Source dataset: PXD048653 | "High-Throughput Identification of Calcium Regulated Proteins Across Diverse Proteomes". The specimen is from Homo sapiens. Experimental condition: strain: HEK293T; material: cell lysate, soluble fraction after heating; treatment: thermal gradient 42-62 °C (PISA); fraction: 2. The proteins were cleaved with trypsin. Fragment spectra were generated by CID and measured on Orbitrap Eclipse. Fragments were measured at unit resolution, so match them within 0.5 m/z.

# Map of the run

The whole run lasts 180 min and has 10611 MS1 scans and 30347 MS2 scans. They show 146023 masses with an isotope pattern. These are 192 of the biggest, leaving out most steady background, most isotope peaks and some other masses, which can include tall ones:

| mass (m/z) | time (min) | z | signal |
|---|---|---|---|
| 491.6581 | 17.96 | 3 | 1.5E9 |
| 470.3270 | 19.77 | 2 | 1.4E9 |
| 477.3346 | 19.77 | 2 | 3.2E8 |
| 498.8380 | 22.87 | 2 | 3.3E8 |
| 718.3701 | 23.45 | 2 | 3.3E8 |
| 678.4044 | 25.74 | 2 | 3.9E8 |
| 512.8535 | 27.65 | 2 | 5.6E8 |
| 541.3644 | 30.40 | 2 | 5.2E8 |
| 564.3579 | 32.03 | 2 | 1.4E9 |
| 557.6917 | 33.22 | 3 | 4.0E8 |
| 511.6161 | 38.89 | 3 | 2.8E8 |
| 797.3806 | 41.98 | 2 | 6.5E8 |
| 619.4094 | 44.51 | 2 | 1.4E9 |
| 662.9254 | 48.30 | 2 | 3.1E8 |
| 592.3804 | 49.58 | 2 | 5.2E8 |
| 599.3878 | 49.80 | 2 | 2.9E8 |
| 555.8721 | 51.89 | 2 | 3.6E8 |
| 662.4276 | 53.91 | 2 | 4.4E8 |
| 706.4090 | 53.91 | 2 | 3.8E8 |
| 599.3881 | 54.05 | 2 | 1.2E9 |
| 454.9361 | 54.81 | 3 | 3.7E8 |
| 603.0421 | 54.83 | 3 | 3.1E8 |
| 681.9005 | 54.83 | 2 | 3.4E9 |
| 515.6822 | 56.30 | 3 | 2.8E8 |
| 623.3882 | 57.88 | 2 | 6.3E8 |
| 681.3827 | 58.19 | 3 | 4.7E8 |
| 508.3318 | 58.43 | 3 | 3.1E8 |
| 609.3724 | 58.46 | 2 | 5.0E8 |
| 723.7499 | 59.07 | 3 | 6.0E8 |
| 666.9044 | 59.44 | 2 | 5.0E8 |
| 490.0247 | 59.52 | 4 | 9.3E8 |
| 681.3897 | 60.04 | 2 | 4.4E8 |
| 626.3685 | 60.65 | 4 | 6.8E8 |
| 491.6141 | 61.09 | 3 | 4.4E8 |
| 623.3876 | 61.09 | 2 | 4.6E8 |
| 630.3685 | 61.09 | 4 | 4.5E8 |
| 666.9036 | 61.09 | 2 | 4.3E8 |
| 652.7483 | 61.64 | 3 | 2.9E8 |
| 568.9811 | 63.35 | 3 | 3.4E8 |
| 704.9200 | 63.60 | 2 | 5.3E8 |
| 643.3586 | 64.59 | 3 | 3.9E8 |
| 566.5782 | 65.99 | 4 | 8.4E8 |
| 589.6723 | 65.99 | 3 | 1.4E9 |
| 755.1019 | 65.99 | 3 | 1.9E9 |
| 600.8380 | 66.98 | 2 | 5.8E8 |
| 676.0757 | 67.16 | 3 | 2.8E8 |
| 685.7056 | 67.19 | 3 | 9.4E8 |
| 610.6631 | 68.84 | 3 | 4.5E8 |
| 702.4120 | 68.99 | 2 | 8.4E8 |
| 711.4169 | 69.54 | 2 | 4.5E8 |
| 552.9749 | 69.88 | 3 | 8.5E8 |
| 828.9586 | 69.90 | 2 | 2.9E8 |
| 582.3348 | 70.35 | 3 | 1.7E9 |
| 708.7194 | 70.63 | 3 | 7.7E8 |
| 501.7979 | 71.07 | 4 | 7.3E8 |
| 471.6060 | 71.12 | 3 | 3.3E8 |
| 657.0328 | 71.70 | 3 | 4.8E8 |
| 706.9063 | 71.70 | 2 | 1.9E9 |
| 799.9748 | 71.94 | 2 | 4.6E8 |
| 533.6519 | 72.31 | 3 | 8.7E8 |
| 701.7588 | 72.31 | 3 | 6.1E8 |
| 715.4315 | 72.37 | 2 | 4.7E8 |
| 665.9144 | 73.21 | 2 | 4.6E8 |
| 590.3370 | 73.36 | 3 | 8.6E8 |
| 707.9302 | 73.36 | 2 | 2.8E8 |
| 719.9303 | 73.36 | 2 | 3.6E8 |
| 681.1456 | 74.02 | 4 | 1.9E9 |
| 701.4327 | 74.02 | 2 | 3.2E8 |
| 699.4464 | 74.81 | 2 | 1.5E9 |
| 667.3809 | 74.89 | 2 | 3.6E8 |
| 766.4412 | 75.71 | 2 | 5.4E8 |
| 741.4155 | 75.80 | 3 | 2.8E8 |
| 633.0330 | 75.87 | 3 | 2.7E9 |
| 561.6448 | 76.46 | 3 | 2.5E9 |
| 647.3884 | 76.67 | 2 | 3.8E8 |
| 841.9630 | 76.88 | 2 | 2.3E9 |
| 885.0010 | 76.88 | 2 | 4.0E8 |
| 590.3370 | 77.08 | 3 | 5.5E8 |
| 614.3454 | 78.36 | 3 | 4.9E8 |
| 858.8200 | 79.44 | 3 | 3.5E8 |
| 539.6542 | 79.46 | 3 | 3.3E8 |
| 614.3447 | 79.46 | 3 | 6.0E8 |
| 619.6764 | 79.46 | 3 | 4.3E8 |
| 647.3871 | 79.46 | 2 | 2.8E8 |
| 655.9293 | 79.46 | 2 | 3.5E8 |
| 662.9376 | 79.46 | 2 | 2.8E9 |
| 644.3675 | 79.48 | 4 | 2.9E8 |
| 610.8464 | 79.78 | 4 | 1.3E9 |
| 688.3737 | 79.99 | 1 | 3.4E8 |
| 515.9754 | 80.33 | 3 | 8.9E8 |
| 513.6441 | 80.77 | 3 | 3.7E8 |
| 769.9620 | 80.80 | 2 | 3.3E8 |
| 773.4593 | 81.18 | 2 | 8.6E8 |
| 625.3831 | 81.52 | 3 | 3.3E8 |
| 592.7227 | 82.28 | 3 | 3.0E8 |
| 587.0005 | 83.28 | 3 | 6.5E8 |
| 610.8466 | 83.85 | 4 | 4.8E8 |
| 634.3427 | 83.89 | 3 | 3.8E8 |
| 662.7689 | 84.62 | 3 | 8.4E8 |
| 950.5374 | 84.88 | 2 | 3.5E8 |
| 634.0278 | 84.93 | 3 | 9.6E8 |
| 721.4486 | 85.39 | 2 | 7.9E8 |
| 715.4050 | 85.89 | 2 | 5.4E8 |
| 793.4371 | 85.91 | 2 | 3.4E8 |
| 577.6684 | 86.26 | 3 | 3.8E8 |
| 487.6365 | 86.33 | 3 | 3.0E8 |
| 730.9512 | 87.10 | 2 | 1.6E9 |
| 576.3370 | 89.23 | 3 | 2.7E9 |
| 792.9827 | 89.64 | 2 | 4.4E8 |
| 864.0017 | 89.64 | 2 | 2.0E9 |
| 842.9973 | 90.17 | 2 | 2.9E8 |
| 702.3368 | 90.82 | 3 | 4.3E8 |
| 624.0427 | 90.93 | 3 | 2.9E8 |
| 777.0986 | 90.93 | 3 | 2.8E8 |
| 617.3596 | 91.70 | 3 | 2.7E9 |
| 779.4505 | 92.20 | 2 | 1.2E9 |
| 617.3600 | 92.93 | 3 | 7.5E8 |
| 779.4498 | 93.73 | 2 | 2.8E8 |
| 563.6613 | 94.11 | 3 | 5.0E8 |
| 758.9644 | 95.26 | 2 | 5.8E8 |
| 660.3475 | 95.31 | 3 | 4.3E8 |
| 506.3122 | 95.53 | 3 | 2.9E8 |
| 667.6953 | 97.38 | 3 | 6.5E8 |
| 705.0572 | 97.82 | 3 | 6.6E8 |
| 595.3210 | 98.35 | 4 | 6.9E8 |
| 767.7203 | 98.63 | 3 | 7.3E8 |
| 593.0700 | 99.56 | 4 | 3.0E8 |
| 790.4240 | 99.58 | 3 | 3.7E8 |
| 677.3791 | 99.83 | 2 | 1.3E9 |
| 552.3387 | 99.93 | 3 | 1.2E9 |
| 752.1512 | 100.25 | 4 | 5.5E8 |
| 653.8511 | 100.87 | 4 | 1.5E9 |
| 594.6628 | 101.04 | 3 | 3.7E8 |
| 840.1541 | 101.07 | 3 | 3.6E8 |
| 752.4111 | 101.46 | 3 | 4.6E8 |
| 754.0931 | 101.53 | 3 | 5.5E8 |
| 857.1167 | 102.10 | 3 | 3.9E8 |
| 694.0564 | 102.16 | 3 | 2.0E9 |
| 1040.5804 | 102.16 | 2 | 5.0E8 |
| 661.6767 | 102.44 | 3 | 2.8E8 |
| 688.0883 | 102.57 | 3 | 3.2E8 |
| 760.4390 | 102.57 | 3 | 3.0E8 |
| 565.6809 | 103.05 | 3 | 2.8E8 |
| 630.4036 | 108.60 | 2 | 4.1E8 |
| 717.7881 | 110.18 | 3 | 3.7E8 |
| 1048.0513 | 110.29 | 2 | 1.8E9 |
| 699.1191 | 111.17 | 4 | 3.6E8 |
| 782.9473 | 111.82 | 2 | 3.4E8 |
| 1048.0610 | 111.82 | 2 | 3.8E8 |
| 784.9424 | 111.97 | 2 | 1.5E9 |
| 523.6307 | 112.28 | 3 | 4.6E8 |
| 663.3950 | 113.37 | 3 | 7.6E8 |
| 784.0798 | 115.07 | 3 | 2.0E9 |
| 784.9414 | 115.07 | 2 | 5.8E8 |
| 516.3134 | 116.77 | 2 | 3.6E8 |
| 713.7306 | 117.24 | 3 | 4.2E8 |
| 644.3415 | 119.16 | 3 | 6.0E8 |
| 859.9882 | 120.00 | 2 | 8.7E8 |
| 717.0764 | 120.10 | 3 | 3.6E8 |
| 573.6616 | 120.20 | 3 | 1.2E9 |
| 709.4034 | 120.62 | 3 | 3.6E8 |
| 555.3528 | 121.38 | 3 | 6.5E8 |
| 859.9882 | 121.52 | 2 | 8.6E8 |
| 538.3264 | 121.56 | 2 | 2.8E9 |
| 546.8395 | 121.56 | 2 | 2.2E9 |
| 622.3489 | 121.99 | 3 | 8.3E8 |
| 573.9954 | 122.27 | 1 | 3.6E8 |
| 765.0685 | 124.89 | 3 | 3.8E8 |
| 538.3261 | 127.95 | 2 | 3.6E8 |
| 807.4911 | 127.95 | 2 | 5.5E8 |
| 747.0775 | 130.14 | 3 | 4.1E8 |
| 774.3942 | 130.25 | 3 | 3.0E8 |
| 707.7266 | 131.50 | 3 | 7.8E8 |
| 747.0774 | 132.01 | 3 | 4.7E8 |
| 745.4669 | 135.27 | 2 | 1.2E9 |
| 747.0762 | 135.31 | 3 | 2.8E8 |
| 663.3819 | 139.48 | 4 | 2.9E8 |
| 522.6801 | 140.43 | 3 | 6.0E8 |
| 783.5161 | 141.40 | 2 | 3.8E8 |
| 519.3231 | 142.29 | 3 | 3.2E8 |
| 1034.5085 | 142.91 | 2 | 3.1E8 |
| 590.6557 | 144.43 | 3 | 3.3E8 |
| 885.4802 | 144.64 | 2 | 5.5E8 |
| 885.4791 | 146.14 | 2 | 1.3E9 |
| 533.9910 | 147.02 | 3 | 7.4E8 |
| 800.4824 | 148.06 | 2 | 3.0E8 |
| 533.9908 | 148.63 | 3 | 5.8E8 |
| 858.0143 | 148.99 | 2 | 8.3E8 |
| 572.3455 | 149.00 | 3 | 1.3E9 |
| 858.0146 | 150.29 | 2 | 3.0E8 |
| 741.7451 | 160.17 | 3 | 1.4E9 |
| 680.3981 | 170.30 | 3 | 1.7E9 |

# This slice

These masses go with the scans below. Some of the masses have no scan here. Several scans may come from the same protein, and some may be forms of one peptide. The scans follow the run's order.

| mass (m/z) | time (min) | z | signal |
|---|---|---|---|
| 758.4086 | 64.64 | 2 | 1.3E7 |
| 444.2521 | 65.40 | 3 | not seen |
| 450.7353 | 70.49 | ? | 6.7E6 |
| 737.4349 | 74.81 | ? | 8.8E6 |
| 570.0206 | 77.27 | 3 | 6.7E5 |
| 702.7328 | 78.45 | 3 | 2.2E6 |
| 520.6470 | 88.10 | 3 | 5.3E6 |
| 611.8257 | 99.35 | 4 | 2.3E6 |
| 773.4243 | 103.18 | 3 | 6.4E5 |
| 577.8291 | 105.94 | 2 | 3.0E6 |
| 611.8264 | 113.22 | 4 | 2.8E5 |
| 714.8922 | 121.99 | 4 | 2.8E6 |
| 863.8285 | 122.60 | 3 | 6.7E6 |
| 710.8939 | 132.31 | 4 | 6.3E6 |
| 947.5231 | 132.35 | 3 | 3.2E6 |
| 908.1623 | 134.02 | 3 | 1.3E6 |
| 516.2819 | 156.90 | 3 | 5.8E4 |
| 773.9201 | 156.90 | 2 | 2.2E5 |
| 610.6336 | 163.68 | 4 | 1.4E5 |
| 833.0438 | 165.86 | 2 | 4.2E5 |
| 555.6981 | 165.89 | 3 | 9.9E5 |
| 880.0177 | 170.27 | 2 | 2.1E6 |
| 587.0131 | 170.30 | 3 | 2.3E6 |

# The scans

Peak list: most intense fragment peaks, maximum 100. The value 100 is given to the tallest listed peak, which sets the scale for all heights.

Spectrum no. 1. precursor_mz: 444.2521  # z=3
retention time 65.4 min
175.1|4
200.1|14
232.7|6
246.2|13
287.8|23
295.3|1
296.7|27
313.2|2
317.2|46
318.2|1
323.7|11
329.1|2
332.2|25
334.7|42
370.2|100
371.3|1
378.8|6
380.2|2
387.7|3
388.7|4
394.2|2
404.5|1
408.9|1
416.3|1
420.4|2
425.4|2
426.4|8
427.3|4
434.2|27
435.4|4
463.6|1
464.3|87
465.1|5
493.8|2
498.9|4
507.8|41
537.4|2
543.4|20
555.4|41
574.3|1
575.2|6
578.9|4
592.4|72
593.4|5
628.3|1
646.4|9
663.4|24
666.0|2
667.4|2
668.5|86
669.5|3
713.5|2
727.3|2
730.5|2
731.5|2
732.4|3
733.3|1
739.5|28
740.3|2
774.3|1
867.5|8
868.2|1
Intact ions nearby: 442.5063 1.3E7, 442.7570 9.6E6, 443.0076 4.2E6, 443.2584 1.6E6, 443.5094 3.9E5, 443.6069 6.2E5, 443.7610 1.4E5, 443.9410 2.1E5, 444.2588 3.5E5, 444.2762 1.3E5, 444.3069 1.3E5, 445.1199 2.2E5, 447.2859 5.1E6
Labelled peaks:
  175.1 y1 +R
  246.2 y2 +A
  317.2 y3 +A
  464.3 y4 +F
  232.7 y4²⁺
  592.4 y5 +Q
  296.7 y5²⁺
  663.4 y6 +A
  332.2 y6²⁺
  388.7 y7²⁺ +L
  555.4 b2 +(tmtpro)-SY
  668.5 b3 +L
  334.7 b3²⁺
  739.5 b4 +A
  370.2 b4²⁺
  867.5 b5 +Q
  434.2 b5²⁺
  507.8 b6²⁺ +F
  543.4 b7²⁺ +A
  578.9 b8²⁺ +A
  646.4 y6-NH3
  425.4 b5-H2O²⁺
  498.9 b6-H2O²⁺
  465.1 y4 13C
  593.4 y5 13C
  669.5 b3 13C
  740.3 b4 13C
Likeliest peptide: (tmtpro)-SYLAQFAAR - secure, 99%
Source protein: Eukaryotic translation initiation factor 4 gamma 2 (EIF4G2, P78344)

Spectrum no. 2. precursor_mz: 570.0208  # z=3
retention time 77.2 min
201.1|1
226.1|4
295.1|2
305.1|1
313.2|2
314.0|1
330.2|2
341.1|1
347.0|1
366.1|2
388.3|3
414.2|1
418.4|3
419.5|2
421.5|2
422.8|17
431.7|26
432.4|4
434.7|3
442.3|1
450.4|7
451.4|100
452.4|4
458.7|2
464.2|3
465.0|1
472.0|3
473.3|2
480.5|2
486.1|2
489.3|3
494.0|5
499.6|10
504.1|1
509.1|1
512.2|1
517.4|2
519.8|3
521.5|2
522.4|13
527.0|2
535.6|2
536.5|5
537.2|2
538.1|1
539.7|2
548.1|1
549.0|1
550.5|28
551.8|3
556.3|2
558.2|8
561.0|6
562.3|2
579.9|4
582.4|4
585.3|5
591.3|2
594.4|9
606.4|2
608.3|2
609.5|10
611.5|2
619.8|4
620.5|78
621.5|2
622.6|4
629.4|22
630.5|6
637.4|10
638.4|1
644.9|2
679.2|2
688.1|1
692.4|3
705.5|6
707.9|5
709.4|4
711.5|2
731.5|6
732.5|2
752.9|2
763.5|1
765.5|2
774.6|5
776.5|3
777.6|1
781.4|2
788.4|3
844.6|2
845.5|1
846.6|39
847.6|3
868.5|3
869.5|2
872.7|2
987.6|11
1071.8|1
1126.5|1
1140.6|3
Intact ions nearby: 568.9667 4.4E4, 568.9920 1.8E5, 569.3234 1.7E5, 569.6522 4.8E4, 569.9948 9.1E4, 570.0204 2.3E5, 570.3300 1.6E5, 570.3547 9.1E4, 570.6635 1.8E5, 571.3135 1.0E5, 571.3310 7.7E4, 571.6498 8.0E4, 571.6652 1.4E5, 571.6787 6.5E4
Labelled peaks:
  451.4 y1 +K(tmtpro)
  550.5 y2 +V
  637.4 y3 +S
  431.7 y5²⁺ +PQ
  418.4 b1 +(tmtpro)-I
  731.5 b4 +VLT
  846.6 b5 +D
  536.5 b7²⁺ +PQ
  579.9 b8²⁺ +S
  629.4 b9²⁺ +V
  422.8 y5-H2O²⁺
  1140.6 b8-H2O
  620.5 b9-H2O²⁺
  452.4 y1 13C
  638.4 y3 13C
  732.5 b4 13C
  847.6 b5 13C
Likeliest peptide: (tmtpro)-IVLTDPQSVK(tmtpro) - secure, 99%
Source protein: Mitogen-activated protein kinase 6 (MAPK6, Q16659)

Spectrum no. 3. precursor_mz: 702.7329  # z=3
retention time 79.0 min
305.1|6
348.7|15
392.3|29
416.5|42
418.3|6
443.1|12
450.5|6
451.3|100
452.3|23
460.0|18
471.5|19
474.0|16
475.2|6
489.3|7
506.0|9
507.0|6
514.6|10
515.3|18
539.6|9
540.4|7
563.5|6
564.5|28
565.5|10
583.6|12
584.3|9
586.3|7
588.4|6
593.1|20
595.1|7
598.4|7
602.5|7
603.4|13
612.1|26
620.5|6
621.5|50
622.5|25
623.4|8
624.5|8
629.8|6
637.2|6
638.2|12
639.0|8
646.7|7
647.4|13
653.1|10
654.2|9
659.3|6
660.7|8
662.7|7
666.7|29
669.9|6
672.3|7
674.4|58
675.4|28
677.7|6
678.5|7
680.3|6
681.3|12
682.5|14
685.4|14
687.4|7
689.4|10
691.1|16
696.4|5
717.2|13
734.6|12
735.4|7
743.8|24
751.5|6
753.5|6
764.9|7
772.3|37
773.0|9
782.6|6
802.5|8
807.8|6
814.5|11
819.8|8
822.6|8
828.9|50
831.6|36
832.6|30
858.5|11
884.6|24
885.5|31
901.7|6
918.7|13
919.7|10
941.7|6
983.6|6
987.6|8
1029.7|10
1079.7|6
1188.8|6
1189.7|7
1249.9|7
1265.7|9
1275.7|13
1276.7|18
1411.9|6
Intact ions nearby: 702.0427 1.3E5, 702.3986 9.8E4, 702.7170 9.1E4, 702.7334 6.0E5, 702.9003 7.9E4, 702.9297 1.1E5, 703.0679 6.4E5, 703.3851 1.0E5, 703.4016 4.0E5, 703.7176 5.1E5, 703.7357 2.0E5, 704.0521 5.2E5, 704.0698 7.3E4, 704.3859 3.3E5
Labelled peaks:
  451.3 y1 +K(tmtpro)
  564.5 y2 +L
  621.5 y3 +G
  734.6 y4 +L
  831.6 y5 +P
  416.5 y5²⁺
  918.7 y6 +S
  460.0 y6²⁺
  583.6 y8²⁺ +SC(cam)
  612.1 y9²⁺ +G
  717.2 y11²⁺ +PI
  392.3 b1 +(tmtpro)-S
  489.3 b2 +P
  674.4 b4 +GQ
  884.6 b6 +PI
  941.7 b7 +G
  471.5 b7²⁺
  1188.8 b9 +SC(cam)
  1275.7 b10 +S
  638.2 b10²⁺
  743.8 b12²⁺ +PL
  772.3 b13²⁺ +G
  828.9 b14²⁺ +L
  814.5 y5-NH3
  753.5 b5-H2O
  506.0 b8-H2O²⁺
  452.3 y1 13C
  565.5 y2 13C
  622.5 y3 13C
  675.4 b4 13C
  735.4 y4 13C
Likeliest peptide: (tmtpro)-SPGQPIGSC(cam)SPLGLK(tmtpro) - secure, 99%
Source protein: tRNA (guanosine(18)-2'-O)-methyltransferase TARBP1 (TARBP1, Q13395)

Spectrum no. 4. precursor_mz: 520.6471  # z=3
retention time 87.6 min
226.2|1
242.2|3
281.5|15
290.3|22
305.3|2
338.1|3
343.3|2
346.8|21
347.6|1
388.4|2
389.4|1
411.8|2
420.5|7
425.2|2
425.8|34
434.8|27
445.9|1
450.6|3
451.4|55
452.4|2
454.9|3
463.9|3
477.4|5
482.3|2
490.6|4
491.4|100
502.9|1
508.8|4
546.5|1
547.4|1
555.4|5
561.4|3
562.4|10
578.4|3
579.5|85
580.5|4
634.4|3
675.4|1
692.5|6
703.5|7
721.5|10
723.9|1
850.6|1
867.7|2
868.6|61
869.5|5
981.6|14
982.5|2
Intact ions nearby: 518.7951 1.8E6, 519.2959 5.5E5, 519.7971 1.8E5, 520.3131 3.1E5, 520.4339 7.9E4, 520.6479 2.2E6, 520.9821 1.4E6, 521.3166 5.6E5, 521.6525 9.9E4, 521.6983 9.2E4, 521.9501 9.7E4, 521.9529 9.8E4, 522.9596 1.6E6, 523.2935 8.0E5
Labelled peaks:
  451.4 y1 +K(tmtpro)
  579.5 y2 +Q
  290.3 y2²⁺
  692.5 y3 +I
  346.8 y3²⁺
  420.5 y4²⁺ +F
  463.9 y5²⁺ +S
  547.4 b2 +(tmtpro)-EL
  634.4 b3 +S
  721.5 b4 +S
  868.6 b5 +F
  434.8 b5²⁺
  981.6 b6 +I
  491.4 b6²⁺
  561.4 y2-H2O
  562.4 y2-NH3
  454.9 y5-H2O²⁺
  703.5 b4-H2O
  425.8 b5-H2O²⁺
  452.4 y1 13C
  580.5 y2 13C
  869.5 b5 13C
  982.5 b6 13C
Likeliest peptide: (tmtpro)-ELSSFIQK(tmtpro) - secure, 99%
Source protein: Vitamin D-binding protein (GC, Q3MHN5, Bos taurus), a common contaminant

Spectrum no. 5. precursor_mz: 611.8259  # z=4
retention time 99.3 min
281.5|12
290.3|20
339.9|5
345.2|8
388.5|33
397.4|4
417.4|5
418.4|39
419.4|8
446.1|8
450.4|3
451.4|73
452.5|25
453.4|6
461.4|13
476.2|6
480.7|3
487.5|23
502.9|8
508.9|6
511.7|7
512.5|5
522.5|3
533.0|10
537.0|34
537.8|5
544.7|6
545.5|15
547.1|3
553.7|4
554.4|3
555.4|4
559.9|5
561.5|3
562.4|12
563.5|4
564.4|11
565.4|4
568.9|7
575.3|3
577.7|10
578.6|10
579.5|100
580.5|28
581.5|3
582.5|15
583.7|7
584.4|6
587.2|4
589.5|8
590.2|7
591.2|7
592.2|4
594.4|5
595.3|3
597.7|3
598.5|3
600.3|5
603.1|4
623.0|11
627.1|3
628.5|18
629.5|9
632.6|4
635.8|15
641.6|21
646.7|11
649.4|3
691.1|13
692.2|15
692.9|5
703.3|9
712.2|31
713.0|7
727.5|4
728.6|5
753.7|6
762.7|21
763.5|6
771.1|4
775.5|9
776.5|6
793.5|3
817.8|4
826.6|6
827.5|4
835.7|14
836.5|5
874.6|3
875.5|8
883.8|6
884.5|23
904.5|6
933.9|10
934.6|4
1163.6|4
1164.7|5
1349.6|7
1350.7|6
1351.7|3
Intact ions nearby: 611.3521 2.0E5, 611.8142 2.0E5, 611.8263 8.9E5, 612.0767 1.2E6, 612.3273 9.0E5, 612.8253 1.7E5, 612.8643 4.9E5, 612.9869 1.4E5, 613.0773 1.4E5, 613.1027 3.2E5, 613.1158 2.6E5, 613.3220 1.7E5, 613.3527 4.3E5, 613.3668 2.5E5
Labelled peaks:
  451.4 y1 +K(tmtpro)
  579.5 y2 +Q
  290.3 y2²⁺
  793.5 y4 +DV
  461.4 y5²⁺ +Q
  577.7 y7²⁺ +MT
  641.6 y8²⁺ +Q
  691.1 y9²⁺ +V
  771.1 y10²⁺ +C(cam)
  835.7 y11²⁺ +E
  418.4 b1 +(tmtpro)-L
  628.5 b3 +PL
  775.5 b4 +M(ox)
  388.5 b4²⁺
  533.0 b6²⁺ +EC(cam)
  1163.6 b7 +V
  582.5 b7²⁺
  646.7 b8²⁺ +Q
  712.2 b9²⁺ +M
  762.7 b10²⁺ +T
  933.9 b13²⁺ +QDV
  562.4 y2-NH3
  487.5 a2
  419.4 b1 13C
  452.5 y1 13C
  563.5 y2-NH3 13C
  580.5 y2 13C
  629.5 b3 13C
Likeliest peptide: (tmtpro)-LPLM(ox)EC(cam)VQMTQDVQK(tmtpro) - secure, 99%
Source protein: ATP-dependent 6-phosphofructokinase, platelet type (PFKP, Q01813)

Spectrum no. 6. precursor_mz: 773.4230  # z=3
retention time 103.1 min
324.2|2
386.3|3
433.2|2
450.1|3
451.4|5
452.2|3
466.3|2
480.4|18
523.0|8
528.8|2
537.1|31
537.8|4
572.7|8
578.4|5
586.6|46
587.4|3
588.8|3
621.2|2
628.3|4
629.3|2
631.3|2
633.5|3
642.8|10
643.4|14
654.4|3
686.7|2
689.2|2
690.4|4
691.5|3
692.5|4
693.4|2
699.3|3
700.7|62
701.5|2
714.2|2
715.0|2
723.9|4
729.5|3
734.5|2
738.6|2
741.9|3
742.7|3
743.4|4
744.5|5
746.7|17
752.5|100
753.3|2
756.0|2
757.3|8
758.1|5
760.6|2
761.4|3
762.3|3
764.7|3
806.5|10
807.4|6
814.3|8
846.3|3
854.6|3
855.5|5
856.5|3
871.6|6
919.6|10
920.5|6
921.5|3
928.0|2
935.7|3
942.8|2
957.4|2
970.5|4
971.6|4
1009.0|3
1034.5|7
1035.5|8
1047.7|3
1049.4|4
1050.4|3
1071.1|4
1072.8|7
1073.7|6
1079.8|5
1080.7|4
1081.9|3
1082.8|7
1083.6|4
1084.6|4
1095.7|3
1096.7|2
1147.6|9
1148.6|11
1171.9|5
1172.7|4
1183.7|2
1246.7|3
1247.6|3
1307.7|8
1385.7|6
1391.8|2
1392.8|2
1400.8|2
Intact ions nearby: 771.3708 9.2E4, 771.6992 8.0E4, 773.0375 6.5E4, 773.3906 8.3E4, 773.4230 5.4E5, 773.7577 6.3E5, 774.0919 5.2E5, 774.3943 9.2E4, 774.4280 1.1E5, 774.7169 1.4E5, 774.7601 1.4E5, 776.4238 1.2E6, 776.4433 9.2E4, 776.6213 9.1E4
Labelled peaks:
  578.4 y4
  692.5 y5 +N
  806.5 y6 +N
  919.6 y7 +L
  1034.5 y8 +D
  1147.6 y9 +I
  1246.7 y10 +V
  744.5 y12²⁺ +QL
  760.6 b4
  480.4 b6²⁺ +AQ
  537.1 b7²⁺ +L
  1171.9 b8 +V
  586.6 b8²⁺
  642.8 b9²⁺ +I
  700.7 b10²⁺ +D
  757.3 b11²⁺ +L
  693.4 y5 13C
  807.4 y6 13C
  920.5 y7 13C
  1172.7 b8 13C
Likeliest peptide: (tmtpro)-RGELAQLVIDLNNQM(ox)QR - secure, 99%
Source protein: Autophagy-related protein 16-1 (ATG16L1, Q676U5)

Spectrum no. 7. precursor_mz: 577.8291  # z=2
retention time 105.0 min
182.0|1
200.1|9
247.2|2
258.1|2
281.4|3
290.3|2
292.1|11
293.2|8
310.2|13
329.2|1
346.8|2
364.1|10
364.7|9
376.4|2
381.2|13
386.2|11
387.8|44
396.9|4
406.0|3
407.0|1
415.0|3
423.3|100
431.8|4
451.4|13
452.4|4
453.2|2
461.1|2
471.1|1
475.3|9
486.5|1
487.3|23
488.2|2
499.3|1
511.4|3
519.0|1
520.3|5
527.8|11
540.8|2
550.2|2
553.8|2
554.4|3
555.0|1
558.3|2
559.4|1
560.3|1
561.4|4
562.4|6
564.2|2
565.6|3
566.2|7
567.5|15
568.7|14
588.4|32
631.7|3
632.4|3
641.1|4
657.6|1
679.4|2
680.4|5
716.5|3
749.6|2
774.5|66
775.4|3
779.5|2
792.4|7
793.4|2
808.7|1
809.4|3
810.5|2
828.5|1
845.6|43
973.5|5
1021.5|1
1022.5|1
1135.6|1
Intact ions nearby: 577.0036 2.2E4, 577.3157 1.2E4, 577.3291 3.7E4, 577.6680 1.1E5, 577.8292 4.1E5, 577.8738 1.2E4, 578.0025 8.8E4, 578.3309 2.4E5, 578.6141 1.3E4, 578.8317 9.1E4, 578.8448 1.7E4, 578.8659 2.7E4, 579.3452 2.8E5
Labelled peaks:
  310.2 y2 +QY
  381.2 y3 +A
  680.4 y5 +LW
  475.3 b2 +(tmtpro)-AV
  588.4 b3 +L
  774.5 b4 +W
  845.6 b5 +A
  973.5 b6 +Q
  292.1 y2-H2O
  364.1 y3-NH3
  550.2 y4-NH3
  775.4 b4 13C
Likeliest peptide: (tmtpro)-AVLWAQY - secure, 99%
Source protein: Autophagy-related protein 16-1 (ATG16L1, Q676U5)

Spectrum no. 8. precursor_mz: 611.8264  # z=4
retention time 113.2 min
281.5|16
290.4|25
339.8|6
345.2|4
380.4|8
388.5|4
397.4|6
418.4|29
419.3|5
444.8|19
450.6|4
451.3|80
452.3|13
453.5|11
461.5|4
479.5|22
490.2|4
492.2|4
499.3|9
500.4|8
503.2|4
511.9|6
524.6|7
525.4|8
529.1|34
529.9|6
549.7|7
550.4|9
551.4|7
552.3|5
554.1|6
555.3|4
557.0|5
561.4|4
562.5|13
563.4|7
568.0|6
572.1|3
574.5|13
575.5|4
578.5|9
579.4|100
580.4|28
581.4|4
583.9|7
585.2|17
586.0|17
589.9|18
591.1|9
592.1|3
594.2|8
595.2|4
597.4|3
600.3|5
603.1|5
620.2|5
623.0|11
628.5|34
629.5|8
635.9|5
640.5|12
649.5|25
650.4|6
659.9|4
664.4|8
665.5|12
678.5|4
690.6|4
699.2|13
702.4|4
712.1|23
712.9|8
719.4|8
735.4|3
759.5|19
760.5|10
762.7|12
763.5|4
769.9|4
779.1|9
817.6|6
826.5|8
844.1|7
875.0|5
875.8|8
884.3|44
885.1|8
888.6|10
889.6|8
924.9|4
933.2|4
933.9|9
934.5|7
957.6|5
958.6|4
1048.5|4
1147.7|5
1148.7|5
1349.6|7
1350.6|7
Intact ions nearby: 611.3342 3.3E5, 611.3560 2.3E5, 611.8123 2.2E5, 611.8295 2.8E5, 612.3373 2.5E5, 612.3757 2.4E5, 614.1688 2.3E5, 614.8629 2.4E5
The same precursor as scan 5, but 14 min later. A modification may sit on another residue here, which would move the fragments between the two sites. Recurring here: that scan's b1, b3, b9²⁺, b10²⁺, b13²⁺, y1, y2 and y2²⁺.
Labelled peaks:
  451.3 y1 +K(tmtpro)
  579.4 y2 +Q
  290.4 y2²⁺
  678.5 y3 +V
  585.2 y7²⁺
  649.5 y8²⁺ +Q
  699.2 y9²⁺ +V
  779.1 y10²⁺ +C(cam)
  418.4 b1 +(tmtpro)-L
  628.5 b3 +PL
  759.5 b4 +M
  888.6 b5 +E
  444.8 b5²⁺
  1048.5 b6 +C(cam)
  1147.7 b7 +V
  574.5 b7²⁺
  712.1 b9²⁺ +QM(ox)
  762.7 b10²⁺ +T
  826.5 b11²⁺ +Q
  884.3 b12²⁺ +D
  933.9 b13²⁺ +V
  561.4 y2-H2O
  562.5 y2-NH3
  640.5 y8-H2O²⁺
  419.3 b1 13C
  452.3 y1 13C
  563.4 y2-NH3 13C
  580.4 y2 13C
  629.5 b3 13C
  760.5 b4 13C
Likeliest peptide: (tmtpro)-LPLMEC(cam)VQM(ox)TQDVQK(tmtpro) - secure, 99%
Source protein: ATP-dependent 6-phosphofructokinase, platelet type (PFKP, Q01813)

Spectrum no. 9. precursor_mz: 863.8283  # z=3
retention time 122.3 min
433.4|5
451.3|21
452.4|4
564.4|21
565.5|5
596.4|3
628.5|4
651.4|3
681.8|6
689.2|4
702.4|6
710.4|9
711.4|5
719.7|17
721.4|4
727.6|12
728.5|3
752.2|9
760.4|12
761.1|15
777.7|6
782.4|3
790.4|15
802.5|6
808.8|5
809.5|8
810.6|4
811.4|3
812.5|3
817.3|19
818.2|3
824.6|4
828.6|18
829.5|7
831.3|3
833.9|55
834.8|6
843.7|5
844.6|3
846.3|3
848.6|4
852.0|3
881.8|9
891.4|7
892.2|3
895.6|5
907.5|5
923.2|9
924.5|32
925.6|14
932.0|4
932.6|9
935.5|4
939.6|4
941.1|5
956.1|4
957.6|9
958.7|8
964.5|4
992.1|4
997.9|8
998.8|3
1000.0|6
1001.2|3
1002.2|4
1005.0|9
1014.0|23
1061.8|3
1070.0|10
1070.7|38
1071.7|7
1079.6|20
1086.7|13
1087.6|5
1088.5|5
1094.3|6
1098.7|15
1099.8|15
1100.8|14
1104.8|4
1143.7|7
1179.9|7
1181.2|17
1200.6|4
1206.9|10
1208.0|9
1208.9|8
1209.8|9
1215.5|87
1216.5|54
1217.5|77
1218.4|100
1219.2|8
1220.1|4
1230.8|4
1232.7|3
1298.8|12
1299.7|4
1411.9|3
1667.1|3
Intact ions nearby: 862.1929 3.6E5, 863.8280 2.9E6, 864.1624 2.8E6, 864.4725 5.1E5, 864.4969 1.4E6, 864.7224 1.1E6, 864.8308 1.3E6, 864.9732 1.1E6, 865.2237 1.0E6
Labelled peaks:
  451.3 y1 +K(tmtpro)
  564.4 y2 +L
  727.6 y3 +Y
  828.6 y4 +T
  957.6 y5 +E
  1070.7 y6 +L
  752.2 y7²⁺ +K(tmtpro)
  833.9 y8²⁺ +Y
  997.9 y11²⁺ +NVD
  1079.6 y12²⁺ +Y
  596.4 b2 +(tmtpro)-QY
  710.4 b3 +N
  809.5 b4 +V
  924.5 b5 +D
  760.4 b7²⁺ +YK(tmtpro)
  817.3 b8²⁺ +L
  881.8 b9²⁺ +E
  1014.0 b11²⁺ +TY
  939.6 y5-H2O
  907.5 b5-NH3
  923.2 b10-H2O²⁺
  452.4 y1 13C
  565.5 y2 13C
  711.4 b3 13C
  728.5 y3 13C
  829.5 y4 13C
  925.6 b5 13C
  1071.7 y6 13C
Likeliest peptide: (tmtpro)-QYNVDYK(tmtpro)LETYLK(tmtpro) - secure, 99%
Source protein: COP9 signalosome complex subunit 4 (COPS4, Q9BT78)

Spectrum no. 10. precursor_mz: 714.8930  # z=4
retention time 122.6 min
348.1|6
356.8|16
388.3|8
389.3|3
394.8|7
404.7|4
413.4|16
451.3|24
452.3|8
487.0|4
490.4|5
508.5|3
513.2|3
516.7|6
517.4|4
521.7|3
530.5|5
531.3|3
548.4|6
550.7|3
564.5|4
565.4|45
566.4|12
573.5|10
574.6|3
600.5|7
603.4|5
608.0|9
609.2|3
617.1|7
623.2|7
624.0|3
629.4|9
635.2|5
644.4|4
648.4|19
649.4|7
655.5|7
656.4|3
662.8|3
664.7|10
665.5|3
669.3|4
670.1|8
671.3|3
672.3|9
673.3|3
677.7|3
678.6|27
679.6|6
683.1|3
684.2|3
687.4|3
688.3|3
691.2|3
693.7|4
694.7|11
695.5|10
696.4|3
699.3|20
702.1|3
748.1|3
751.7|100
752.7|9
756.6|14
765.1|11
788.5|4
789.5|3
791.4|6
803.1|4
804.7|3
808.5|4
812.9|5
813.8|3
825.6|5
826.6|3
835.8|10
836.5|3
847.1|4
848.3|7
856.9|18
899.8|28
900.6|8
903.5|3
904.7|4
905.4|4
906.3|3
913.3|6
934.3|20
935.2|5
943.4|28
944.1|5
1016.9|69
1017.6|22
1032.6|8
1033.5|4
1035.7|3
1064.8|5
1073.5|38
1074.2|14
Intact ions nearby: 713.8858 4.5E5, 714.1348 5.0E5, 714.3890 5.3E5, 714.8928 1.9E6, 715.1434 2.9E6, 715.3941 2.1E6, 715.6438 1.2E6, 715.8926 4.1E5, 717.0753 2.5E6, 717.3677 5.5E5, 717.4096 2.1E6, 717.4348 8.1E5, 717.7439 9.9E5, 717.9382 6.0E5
Labelled peaks:
  451.3 y1 +K(tmtpro)
  565.4 y2 +N
  356.8 y3²⁺ +M(ox)
  825.6 y4 +L
  413.4 y4²⁺
  678.6 y9²⁺
  756.6 y10²⁺ +R
  856.9 y12²⁺ +SL
  490.4 b2 +(tmtpro)-GQ
  603.4 b3 +L
  788.5 b5 +NA
  903.5 b6 +D
  1032.6 b7 +E
  573.5 b8²⁺ +I
  751.7 b11²⁺ +SLR
  835.8 b13²⁺ +PA
  899.8 b14²⁺ +Q
  943.4 b15²⁺ +S
  1016.9 b16²⁺ +F
  1073.5 b17²⁺ +L
  695.5 y3-NH3
  452.3 y1 13C
  566.4 y2 13C
  696.4 y3-NH3 13C
  789.5 b5 13C
  826.6 y4 13C
  1033.5 b7 13C
Likeliest peptide: (tmtpro)-GQLNADEISLRPAQSFLM(ox)NK(tmtpro) - secure, 99%
Source protein: Eukaryotic translation initiation factor 4 gamma 2 (EIF4G2, P78344)

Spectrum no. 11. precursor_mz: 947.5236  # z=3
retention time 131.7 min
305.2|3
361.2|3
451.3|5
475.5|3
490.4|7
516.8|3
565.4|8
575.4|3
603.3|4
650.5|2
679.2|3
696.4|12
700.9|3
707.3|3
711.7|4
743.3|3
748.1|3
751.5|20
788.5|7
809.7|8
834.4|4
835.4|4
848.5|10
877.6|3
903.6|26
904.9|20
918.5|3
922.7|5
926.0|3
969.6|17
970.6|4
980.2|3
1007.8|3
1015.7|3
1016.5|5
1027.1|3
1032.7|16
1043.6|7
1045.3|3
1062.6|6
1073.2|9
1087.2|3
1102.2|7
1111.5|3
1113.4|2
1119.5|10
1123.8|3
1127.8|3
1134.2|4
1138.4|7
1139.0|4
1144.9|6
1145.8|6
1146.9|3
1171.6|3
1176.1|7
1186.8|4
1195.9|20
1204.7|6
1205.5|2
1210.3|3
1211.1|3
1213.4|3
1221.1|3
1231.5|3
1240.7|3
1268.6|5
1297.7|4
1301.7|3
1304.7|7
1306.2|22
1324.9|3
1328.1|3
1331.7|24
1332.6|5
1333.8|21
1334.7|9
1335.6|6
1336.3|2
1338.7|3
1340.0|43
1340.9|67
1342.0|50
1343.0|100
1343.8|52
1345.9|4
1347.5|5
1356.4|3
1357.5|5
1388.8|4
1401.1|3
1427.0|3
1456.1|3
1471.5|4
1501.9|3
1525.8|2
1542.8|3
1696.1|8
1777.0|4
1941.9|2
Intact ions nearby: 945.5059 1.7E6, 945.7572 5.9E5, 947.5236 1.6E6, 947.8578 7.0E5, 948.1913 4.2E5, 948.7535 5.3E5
Compared with scan 10, this peptide measures about 15.99 Da lighter. Shared peaks include that scan's b3, b5, b6, b7, b11²⁺, b17²⁺, y1 and y2. Moved by the same mass, divided by the ion's charge: that scan's y4 to 809.7, y12²⁺ to 848.5.
Labelled peaks:
  451.3 y1 +K(tmtpro)
  565.4 y2 +N
  696.4 y3 +M
  809.7 y4 +L
  1043.6 y6 +SF
  1340.0 y9 +PAQ
  1696.1 y12 +SLR
  848.5 y12²⁺
  904.9 y13²⁺ +I
  969.6 y14²⁺ +E
  1027.1 y15²⁺ +D
  1062.6 y16²⁺ +A
  1119.5 y17²⁺ +N
  490.4 b2 +(tmtpro)-GQ
  603.3 b3 +L
  788.5 b5 +NA
  903.6 b6 +D
  1032.7 b7 +E
  1145.8 b8 +I
  1345.9 b10 +SL
  1501.9 b11 +R
  751.5 b11²⁺
  1073.2 b17²⁺
  1195.9 b19²⁺ +MN
  1127.8 b8-H2O
  1146.9 b8 13C
Likeliest peptide: (tmtpro)-GQLNADEISLRPAQSFLMNK(tmtpro) - secure, 99%
Source protein: Eukaryotic translation initiation factor 4 gamma 2 (EIF4G2, P78344)

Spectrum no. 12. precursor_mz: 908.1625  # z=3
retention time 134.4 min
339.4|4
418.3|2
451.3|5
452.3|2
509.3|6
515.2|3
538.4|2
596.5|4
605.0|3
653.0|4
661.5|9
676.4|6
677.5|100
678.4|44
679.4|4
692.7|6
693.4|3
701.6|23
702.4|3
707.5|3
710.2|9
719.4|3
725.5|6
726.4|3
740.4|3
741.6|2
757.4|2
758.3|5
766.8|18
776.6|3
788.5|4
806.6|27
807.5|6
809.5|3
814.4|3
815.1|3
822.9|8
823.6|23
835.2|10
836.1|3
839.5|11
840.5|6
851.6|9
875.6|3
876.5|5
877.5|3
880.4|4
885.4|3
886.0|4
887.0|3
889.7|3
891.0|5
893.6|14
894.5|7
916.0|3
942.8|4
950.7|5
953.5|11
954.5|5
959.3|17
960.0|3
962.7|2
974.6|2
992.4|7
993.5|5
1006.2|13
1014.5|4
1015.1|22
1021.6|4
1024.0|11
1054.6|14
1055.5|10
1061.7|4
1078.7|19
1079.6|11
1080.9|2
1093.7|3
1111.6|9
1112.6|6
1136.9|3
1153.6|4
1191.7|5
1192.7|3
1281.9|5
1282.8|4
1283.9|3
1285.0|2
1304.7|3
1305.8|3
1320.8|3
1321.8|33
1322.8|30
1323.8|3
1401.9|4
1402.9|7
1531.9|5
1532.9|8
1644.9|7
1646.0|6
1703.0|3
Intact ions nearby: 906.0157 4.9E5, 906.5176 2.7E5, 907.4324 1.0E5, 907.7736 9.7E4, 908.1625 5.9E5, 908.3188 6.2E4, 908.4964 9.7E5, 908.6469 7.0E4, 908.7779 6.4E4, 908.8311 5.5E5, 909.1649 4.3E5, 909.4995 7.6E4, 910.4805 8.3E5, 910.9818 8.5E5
Labelled peaks:
  451.3 y1 +K(tmtpro)
  677.5 y3 +PE
  806.6 y4 +E
  893.6 y5 +S
  1021.6 y6 +Q
  1078.7 y7 +G
  1191.7 y8 +L
  1401.9 y10 +PL
  701.6 y10²⁺
  835.2 y13²⁺ +GPL
  740.4 b3 +(tmtpro)-FC(cam)Q
  839.5 b4 +V
  953.5 b5 +N
  1054.6 b6 +T
  1111.6 b7 +G
  1321.8 b9 +PL
  661.5 b9²⁺
  710.2 b10²⁺ +P
  1531.9 b11 +L
  766.8 b11²⁺
  1644.9 b12 +L
  851.6 b13²⁺ +G
  959.3 b15²⁺ +QS
  1024.0 b16²⁺ +E
  788.5 y4-H2O
  875.6 y5-H2O
  1093.7 b7-H2O
  678.4 y3 13C
  807.5 y4 13C
  840.5 b4 13C
  894.5 y5 13C
  954.5 b5 13C
  1055.5 b6 13C
  1079.6 y7 13C
  1112.6 b7 13C
  1192.7 y8 13C
  1322.8 b9 13C
  1646.0 b12 13C
Likeliest peptide: (tmtpro)-FC(cam)QVNTGPLPLLGQSEPEK(tmtpro) - secure, 99%
Source protein: D-glutamate cyclase, mitochondrial (DGLUCY, Q7Z3D6)

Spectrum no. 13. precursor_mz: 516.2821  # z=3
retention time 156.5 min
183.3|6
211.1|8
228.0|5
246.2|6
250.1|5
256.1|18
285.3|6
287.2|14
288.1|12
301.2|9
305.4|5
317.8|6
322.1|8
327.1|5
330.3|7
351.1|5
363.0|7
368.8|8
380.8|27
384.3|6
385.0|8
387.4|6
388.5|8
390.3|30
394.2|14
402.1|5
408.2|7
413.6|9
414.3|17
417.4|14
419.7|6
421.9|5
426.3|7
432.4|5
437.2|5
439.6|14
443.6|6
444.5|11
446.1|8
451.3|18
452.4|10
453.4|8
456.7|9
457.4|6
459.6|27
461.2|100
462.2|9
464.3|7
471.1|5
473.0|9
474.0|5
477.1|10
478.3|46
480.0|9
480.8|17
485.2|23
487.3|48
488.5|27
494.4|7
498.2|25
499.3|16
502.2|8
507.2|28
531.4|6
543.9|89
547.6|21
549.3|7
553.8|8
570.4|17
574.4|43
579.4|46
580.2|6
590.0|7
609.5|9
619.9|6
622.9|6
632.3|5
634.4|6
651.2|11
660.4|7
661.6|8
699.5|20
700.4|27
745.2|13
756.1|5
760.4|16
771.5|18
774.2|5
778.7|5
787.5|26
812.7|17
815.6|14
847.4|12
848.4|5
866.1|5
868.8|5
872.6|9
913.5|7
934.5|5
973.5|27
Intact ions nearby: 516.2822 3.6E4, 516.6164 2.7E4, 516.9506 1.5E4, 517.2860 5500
Labelled peaks:
  390.3 y3 +SQR
  461.2 y4 +A
  574.4 y5 +L
  760.4 y6 +W
  380.8 y6²⁺
  847.4 y7 +S
  700.4 b3 +(tmtpro)-TFF
  787.5 b4 +S
  973.5 b5 +W
  487.3 b5²⁺
  543.9 b6²⁺ +L
  579.4 b7²⁺ +A
  622.9 b8²⁺ +S
  478.3 b5-H2O²⁺
  570.4 b7-H2O²⁺
  462.2 y4 13C
  848.4 y7 13C
Likeliest peptide: (tmtpro)-TFFSWLASQR - secure, 99%
Source protein: F-box/WD repeat-containing protein 5 (FBXW5, Q969U6)

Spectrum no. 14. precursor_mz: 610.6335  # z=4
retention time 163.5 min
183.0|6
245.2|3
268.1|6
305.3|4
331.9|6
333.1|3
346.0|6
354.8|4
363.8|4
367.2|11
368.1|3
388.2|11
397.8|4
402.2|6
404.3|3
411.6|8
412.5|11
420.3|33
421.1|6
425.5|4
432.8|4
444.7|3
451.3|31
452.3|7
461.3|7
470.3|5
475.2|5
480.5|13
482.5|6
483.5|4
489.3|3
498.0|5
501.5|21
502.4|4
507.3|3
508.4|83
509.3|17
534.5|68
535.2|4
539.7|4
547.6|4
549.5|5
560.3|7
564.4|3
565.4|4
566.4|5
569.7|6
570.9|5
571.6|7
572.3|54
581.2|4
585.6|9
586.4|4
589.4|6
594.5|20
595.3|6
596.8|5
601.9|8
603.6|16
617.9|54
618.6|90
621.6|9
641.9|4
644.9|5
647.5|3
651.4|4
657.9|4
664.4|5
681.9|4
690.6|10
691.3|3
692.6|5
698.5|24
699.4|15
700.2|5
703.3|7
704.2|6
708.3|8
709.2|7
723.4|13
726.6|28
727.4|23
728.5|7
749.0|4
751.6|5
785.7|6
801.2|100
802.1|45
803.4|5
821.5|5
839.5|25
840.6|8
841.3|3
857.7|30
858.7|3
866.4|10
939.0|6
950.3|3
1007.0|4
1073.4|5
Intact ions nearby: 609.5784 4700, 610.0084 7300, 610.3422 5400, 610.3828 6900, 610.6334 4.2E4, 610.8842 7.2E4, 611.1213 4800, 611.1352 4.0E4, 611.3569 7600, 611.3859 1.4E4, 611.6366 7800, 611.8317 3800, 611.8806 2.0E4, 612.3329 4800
Labelled peaks:
  451.3 y1 +K(tmtpro)
  508.4 y2 +G
  726.6 y3 +W(diox)
  839.5 y4 +I
  420.3 y4²⁺
  603.6 y8²⁺
  475.2 b2 +(tmtpro)-GL
  617.9 b6²⁺
  723.4 b8²⁺ +PL
  801.2 b10²⁺ +GV
  857.7 b11²⁺ +I
  821.5 y4-H2O
  452.3 y1 13C
  509.3 y2 13C
  840.6 y4 13C
Likeliest peptide: (tmtpro)-GLIDVK(tmtpro)PLGVIW(diox)GK(tmtpro) - probable, 90%
Source protein: Ubiquitin-like domain-containing CTD phosphatase 1 (UBLCP1, Q8WVY7)

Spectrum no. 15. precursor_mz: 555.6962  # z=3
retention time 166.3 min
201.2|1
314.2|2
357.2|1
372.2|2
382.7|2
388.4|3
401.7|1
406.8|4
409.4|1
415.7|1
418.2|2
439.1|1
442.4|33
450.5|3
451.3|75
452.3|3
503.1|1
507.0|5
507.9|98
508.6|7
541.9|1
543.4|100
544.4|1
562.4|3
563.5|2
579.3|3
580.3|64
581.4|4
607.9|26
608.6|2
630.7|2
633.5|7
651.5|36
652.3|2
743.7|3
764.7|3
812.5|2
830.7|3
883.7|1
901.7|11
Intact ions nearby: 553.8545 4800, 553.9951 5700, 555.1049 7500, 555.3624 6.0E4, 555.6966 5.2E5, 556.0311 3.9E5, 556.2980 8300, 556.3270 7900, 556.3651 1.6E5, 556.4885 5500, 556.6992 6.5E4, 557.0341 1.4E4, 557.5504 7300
Labelled peaks:
  451.3 y1 +K(tmtpro)
  580.3 y2 +E
  651.5 y3 +A
  764.7 y4 +L
  630.7 b3 +(tmtpro)-LLV
  743.7 b4 +L
  830.7 b5 +S
  901.7 b6 +A
  507.9 b7²⁺ +L
  543.4 b8²⁺ +A
  607.9 b9²⁺ +E
  562.4 y2-H2O
  633.5 y3-H2O
  406.8 b5-H2O²⁺
  442.4 b6-H2O²⁺
  452.3 y1 13C
  563.5 y2-H2O 13C
  581.4 y2 13C
  652.3 y3 13C
Likeliest peptide: (tmtpro)-LLVLSALAEK(tmtpro) - secure, 99%
Source protein: tRNA (guanosine(18)-2'-O)-methyltransferase TARBP1 (TARBP1, Q13395)

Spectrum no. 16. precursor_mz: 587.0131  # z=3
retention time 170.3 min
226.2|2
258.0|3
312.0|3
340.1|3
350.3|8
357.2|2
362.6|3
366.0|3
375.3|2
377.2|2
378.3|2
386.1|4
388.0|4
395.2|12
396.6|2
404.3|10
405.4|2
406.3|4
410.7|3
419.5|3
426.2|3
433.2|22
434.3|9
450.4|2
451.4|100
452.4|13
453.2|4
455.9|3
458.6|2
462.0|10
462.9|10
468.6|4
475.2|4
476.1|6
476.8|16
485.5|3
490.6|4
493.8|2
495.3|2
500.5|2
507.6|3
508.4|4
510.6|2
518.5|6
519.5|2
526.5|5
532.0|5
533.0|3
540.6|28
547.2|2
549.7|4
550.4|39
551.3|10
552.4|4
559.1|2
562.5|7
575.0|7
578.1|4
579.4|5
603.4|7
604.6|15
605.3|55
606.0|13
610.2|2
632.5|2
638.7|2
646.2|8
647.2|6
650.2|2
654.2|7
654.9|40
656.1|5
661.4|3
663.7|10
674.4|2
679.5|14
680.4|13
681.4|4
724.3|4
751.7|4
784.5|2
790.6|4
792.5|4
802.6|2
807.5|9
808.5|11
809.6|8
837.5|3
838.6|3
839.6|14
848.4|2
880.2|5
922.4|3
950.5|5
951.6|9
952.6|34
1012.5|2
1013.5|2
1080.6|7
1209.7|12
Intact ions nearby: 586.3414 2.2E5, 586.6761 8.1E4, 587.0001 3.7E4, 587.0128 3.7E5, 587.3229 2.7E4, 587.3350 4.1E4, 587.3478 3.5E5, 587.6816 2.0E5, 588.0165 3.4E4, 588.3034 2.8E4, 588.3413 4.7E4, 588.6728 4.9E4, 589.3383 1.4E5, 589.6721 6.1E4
Labelled peaks:
  451.4 y1 +K(tmtpro)
  550.4 y2 +V
  679.5 y3 +E
  540.6 y6²⁺ +ERD
  404.3 b1 +(tmtpro)-V
  1080.6 b6
  1209.7 b7 +E
  605.3 b7²⁺
  654.9 b8²⁺ +V
  661.4 y3-H2O
  452.4 y1 13C
  551.3 y2 13C
Likeliest peptide: (tmtpro)-VYIERDEVK(tmtpro) - probable, 95%
Source protein: Histone-lysine N-methyltransferase 2D (KMT2D, O14686)

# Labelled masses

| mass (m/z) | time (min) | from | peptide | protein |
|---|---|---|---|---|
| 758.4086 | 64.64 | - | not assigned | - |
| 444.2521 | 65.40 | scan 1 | (tmtpro)-SYLAQFAAR | EIF4G2 |
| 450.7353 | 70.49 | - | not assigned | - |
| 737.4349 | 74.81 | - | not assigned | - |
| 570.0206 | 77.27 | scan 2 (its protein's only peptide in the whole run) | (tmtpro)-IVLTDPQSVK(tmtpro) | MAPK6 (rests on one peptide) |
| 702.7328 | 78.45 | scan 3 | (tmtpro)-SPGQPIGSC(cam)SPLGLK(tmtpro) | TARBP1 |
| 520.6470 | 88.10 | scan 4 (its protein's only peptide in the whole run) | (tmtpro)-ELSSFIQK(tmtpro) | GC of Bos taurus, a contaminant (rests on one peptide) |
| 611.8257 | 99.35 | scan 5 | (tmtpro)-LPLM(ox)EC(cam)VQMTQDVQK(tmtpro) | PFKP |
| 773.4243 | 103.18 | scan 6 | (tmtpro)-RGELAQLVIDLNNQM(ox)QR | ATG16L1 |
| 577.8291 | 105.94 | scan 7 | (tmtpro)-AVLWAQY | ATG16L1 |
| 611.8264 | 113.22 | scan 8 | (tmtpro)-LPLMEC(cam)VQM(ox)TQDVQK(tmtpro) | PFKP |
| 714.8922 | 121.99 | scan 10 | (tmtpro)-GQLNADEISLRPAQSFLM(ox)NK(tmtpro) | EIF4G2 |
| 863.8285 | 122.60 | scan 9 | (tmtpro)-QYNVDYK(tmtpro)LETYLK(tmtpro) | COPS4 |
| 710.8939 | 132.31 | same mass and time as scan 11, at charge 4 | (tmtpro)-GQLNADEISLRPAQSFLMNK(tmtpro) | EIF4G2 |
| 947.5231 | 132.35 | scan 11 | (tmtpro)-GQLNADEISLRPAQSFLMNK(tmtpro) | EIF4G2 |
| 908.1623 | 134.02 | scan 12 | (tmtpro)-FC(cam)QVNTGPLPLLGQSEPEK(tmtpro) | DGLUCY |
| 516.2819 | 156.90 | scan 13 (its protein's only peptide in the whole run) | (tmtpro)-TFFSWLASQR | FBXW5 (rests on one peptide) |
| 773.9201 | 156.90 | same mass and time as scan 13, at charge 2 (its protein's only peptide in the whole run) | (tmtpro)-TFFSWLASQR | FBXW5 (rests on one peptide) |
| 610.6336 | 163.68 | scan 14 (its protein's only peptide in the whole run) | (tmtpro)-GLIDVK(tmtpro)PLGVIW(diox)GK(tmtpro) | UBLCP1 (rests on one peptide) |
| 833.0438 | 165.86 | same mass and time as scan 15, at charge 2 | (tmtpro)-LLVLSALAEK(tmtpro) | TARBP1 |
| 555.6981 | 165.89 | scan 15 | (tmtpro)-LLVLSALAEK(tmtpro) | TARBP1 |
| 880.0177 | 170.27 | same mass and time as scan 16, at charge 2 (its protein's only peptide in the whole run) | (tmtpro)-VYIERDEVK(tmtpro) | KMT2D (rests on one peptide) |
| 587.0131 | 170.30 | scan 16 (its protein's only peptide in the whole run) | (tmtpro)-VYIERDEVK(tmtpro) | KMT2D (rests on one peptide) |

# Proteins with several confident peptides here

- Scans 1, 10 and 11: 2 peptides of Eukaryotic translation initiation factor 4 gamma 2 (EIF4G2, P78344). These scans cover residues 465-484 and 641-649 of its 907 residues.
- Scans 3 and 15: 2 peptides of tRNA (guanosine(18)-2'-O)-methyltransferase TARBP1 (TARBP1, Q13395). These scans cover residues 230-239 and 435-449 of its 1621 residues.
- Scans 6 and 7: 2 peptides of Autophagy-related protein 16-1 (ATG16L1, Q676U5). These scans cover residues 103-119 and 601-607 of its 607 residues.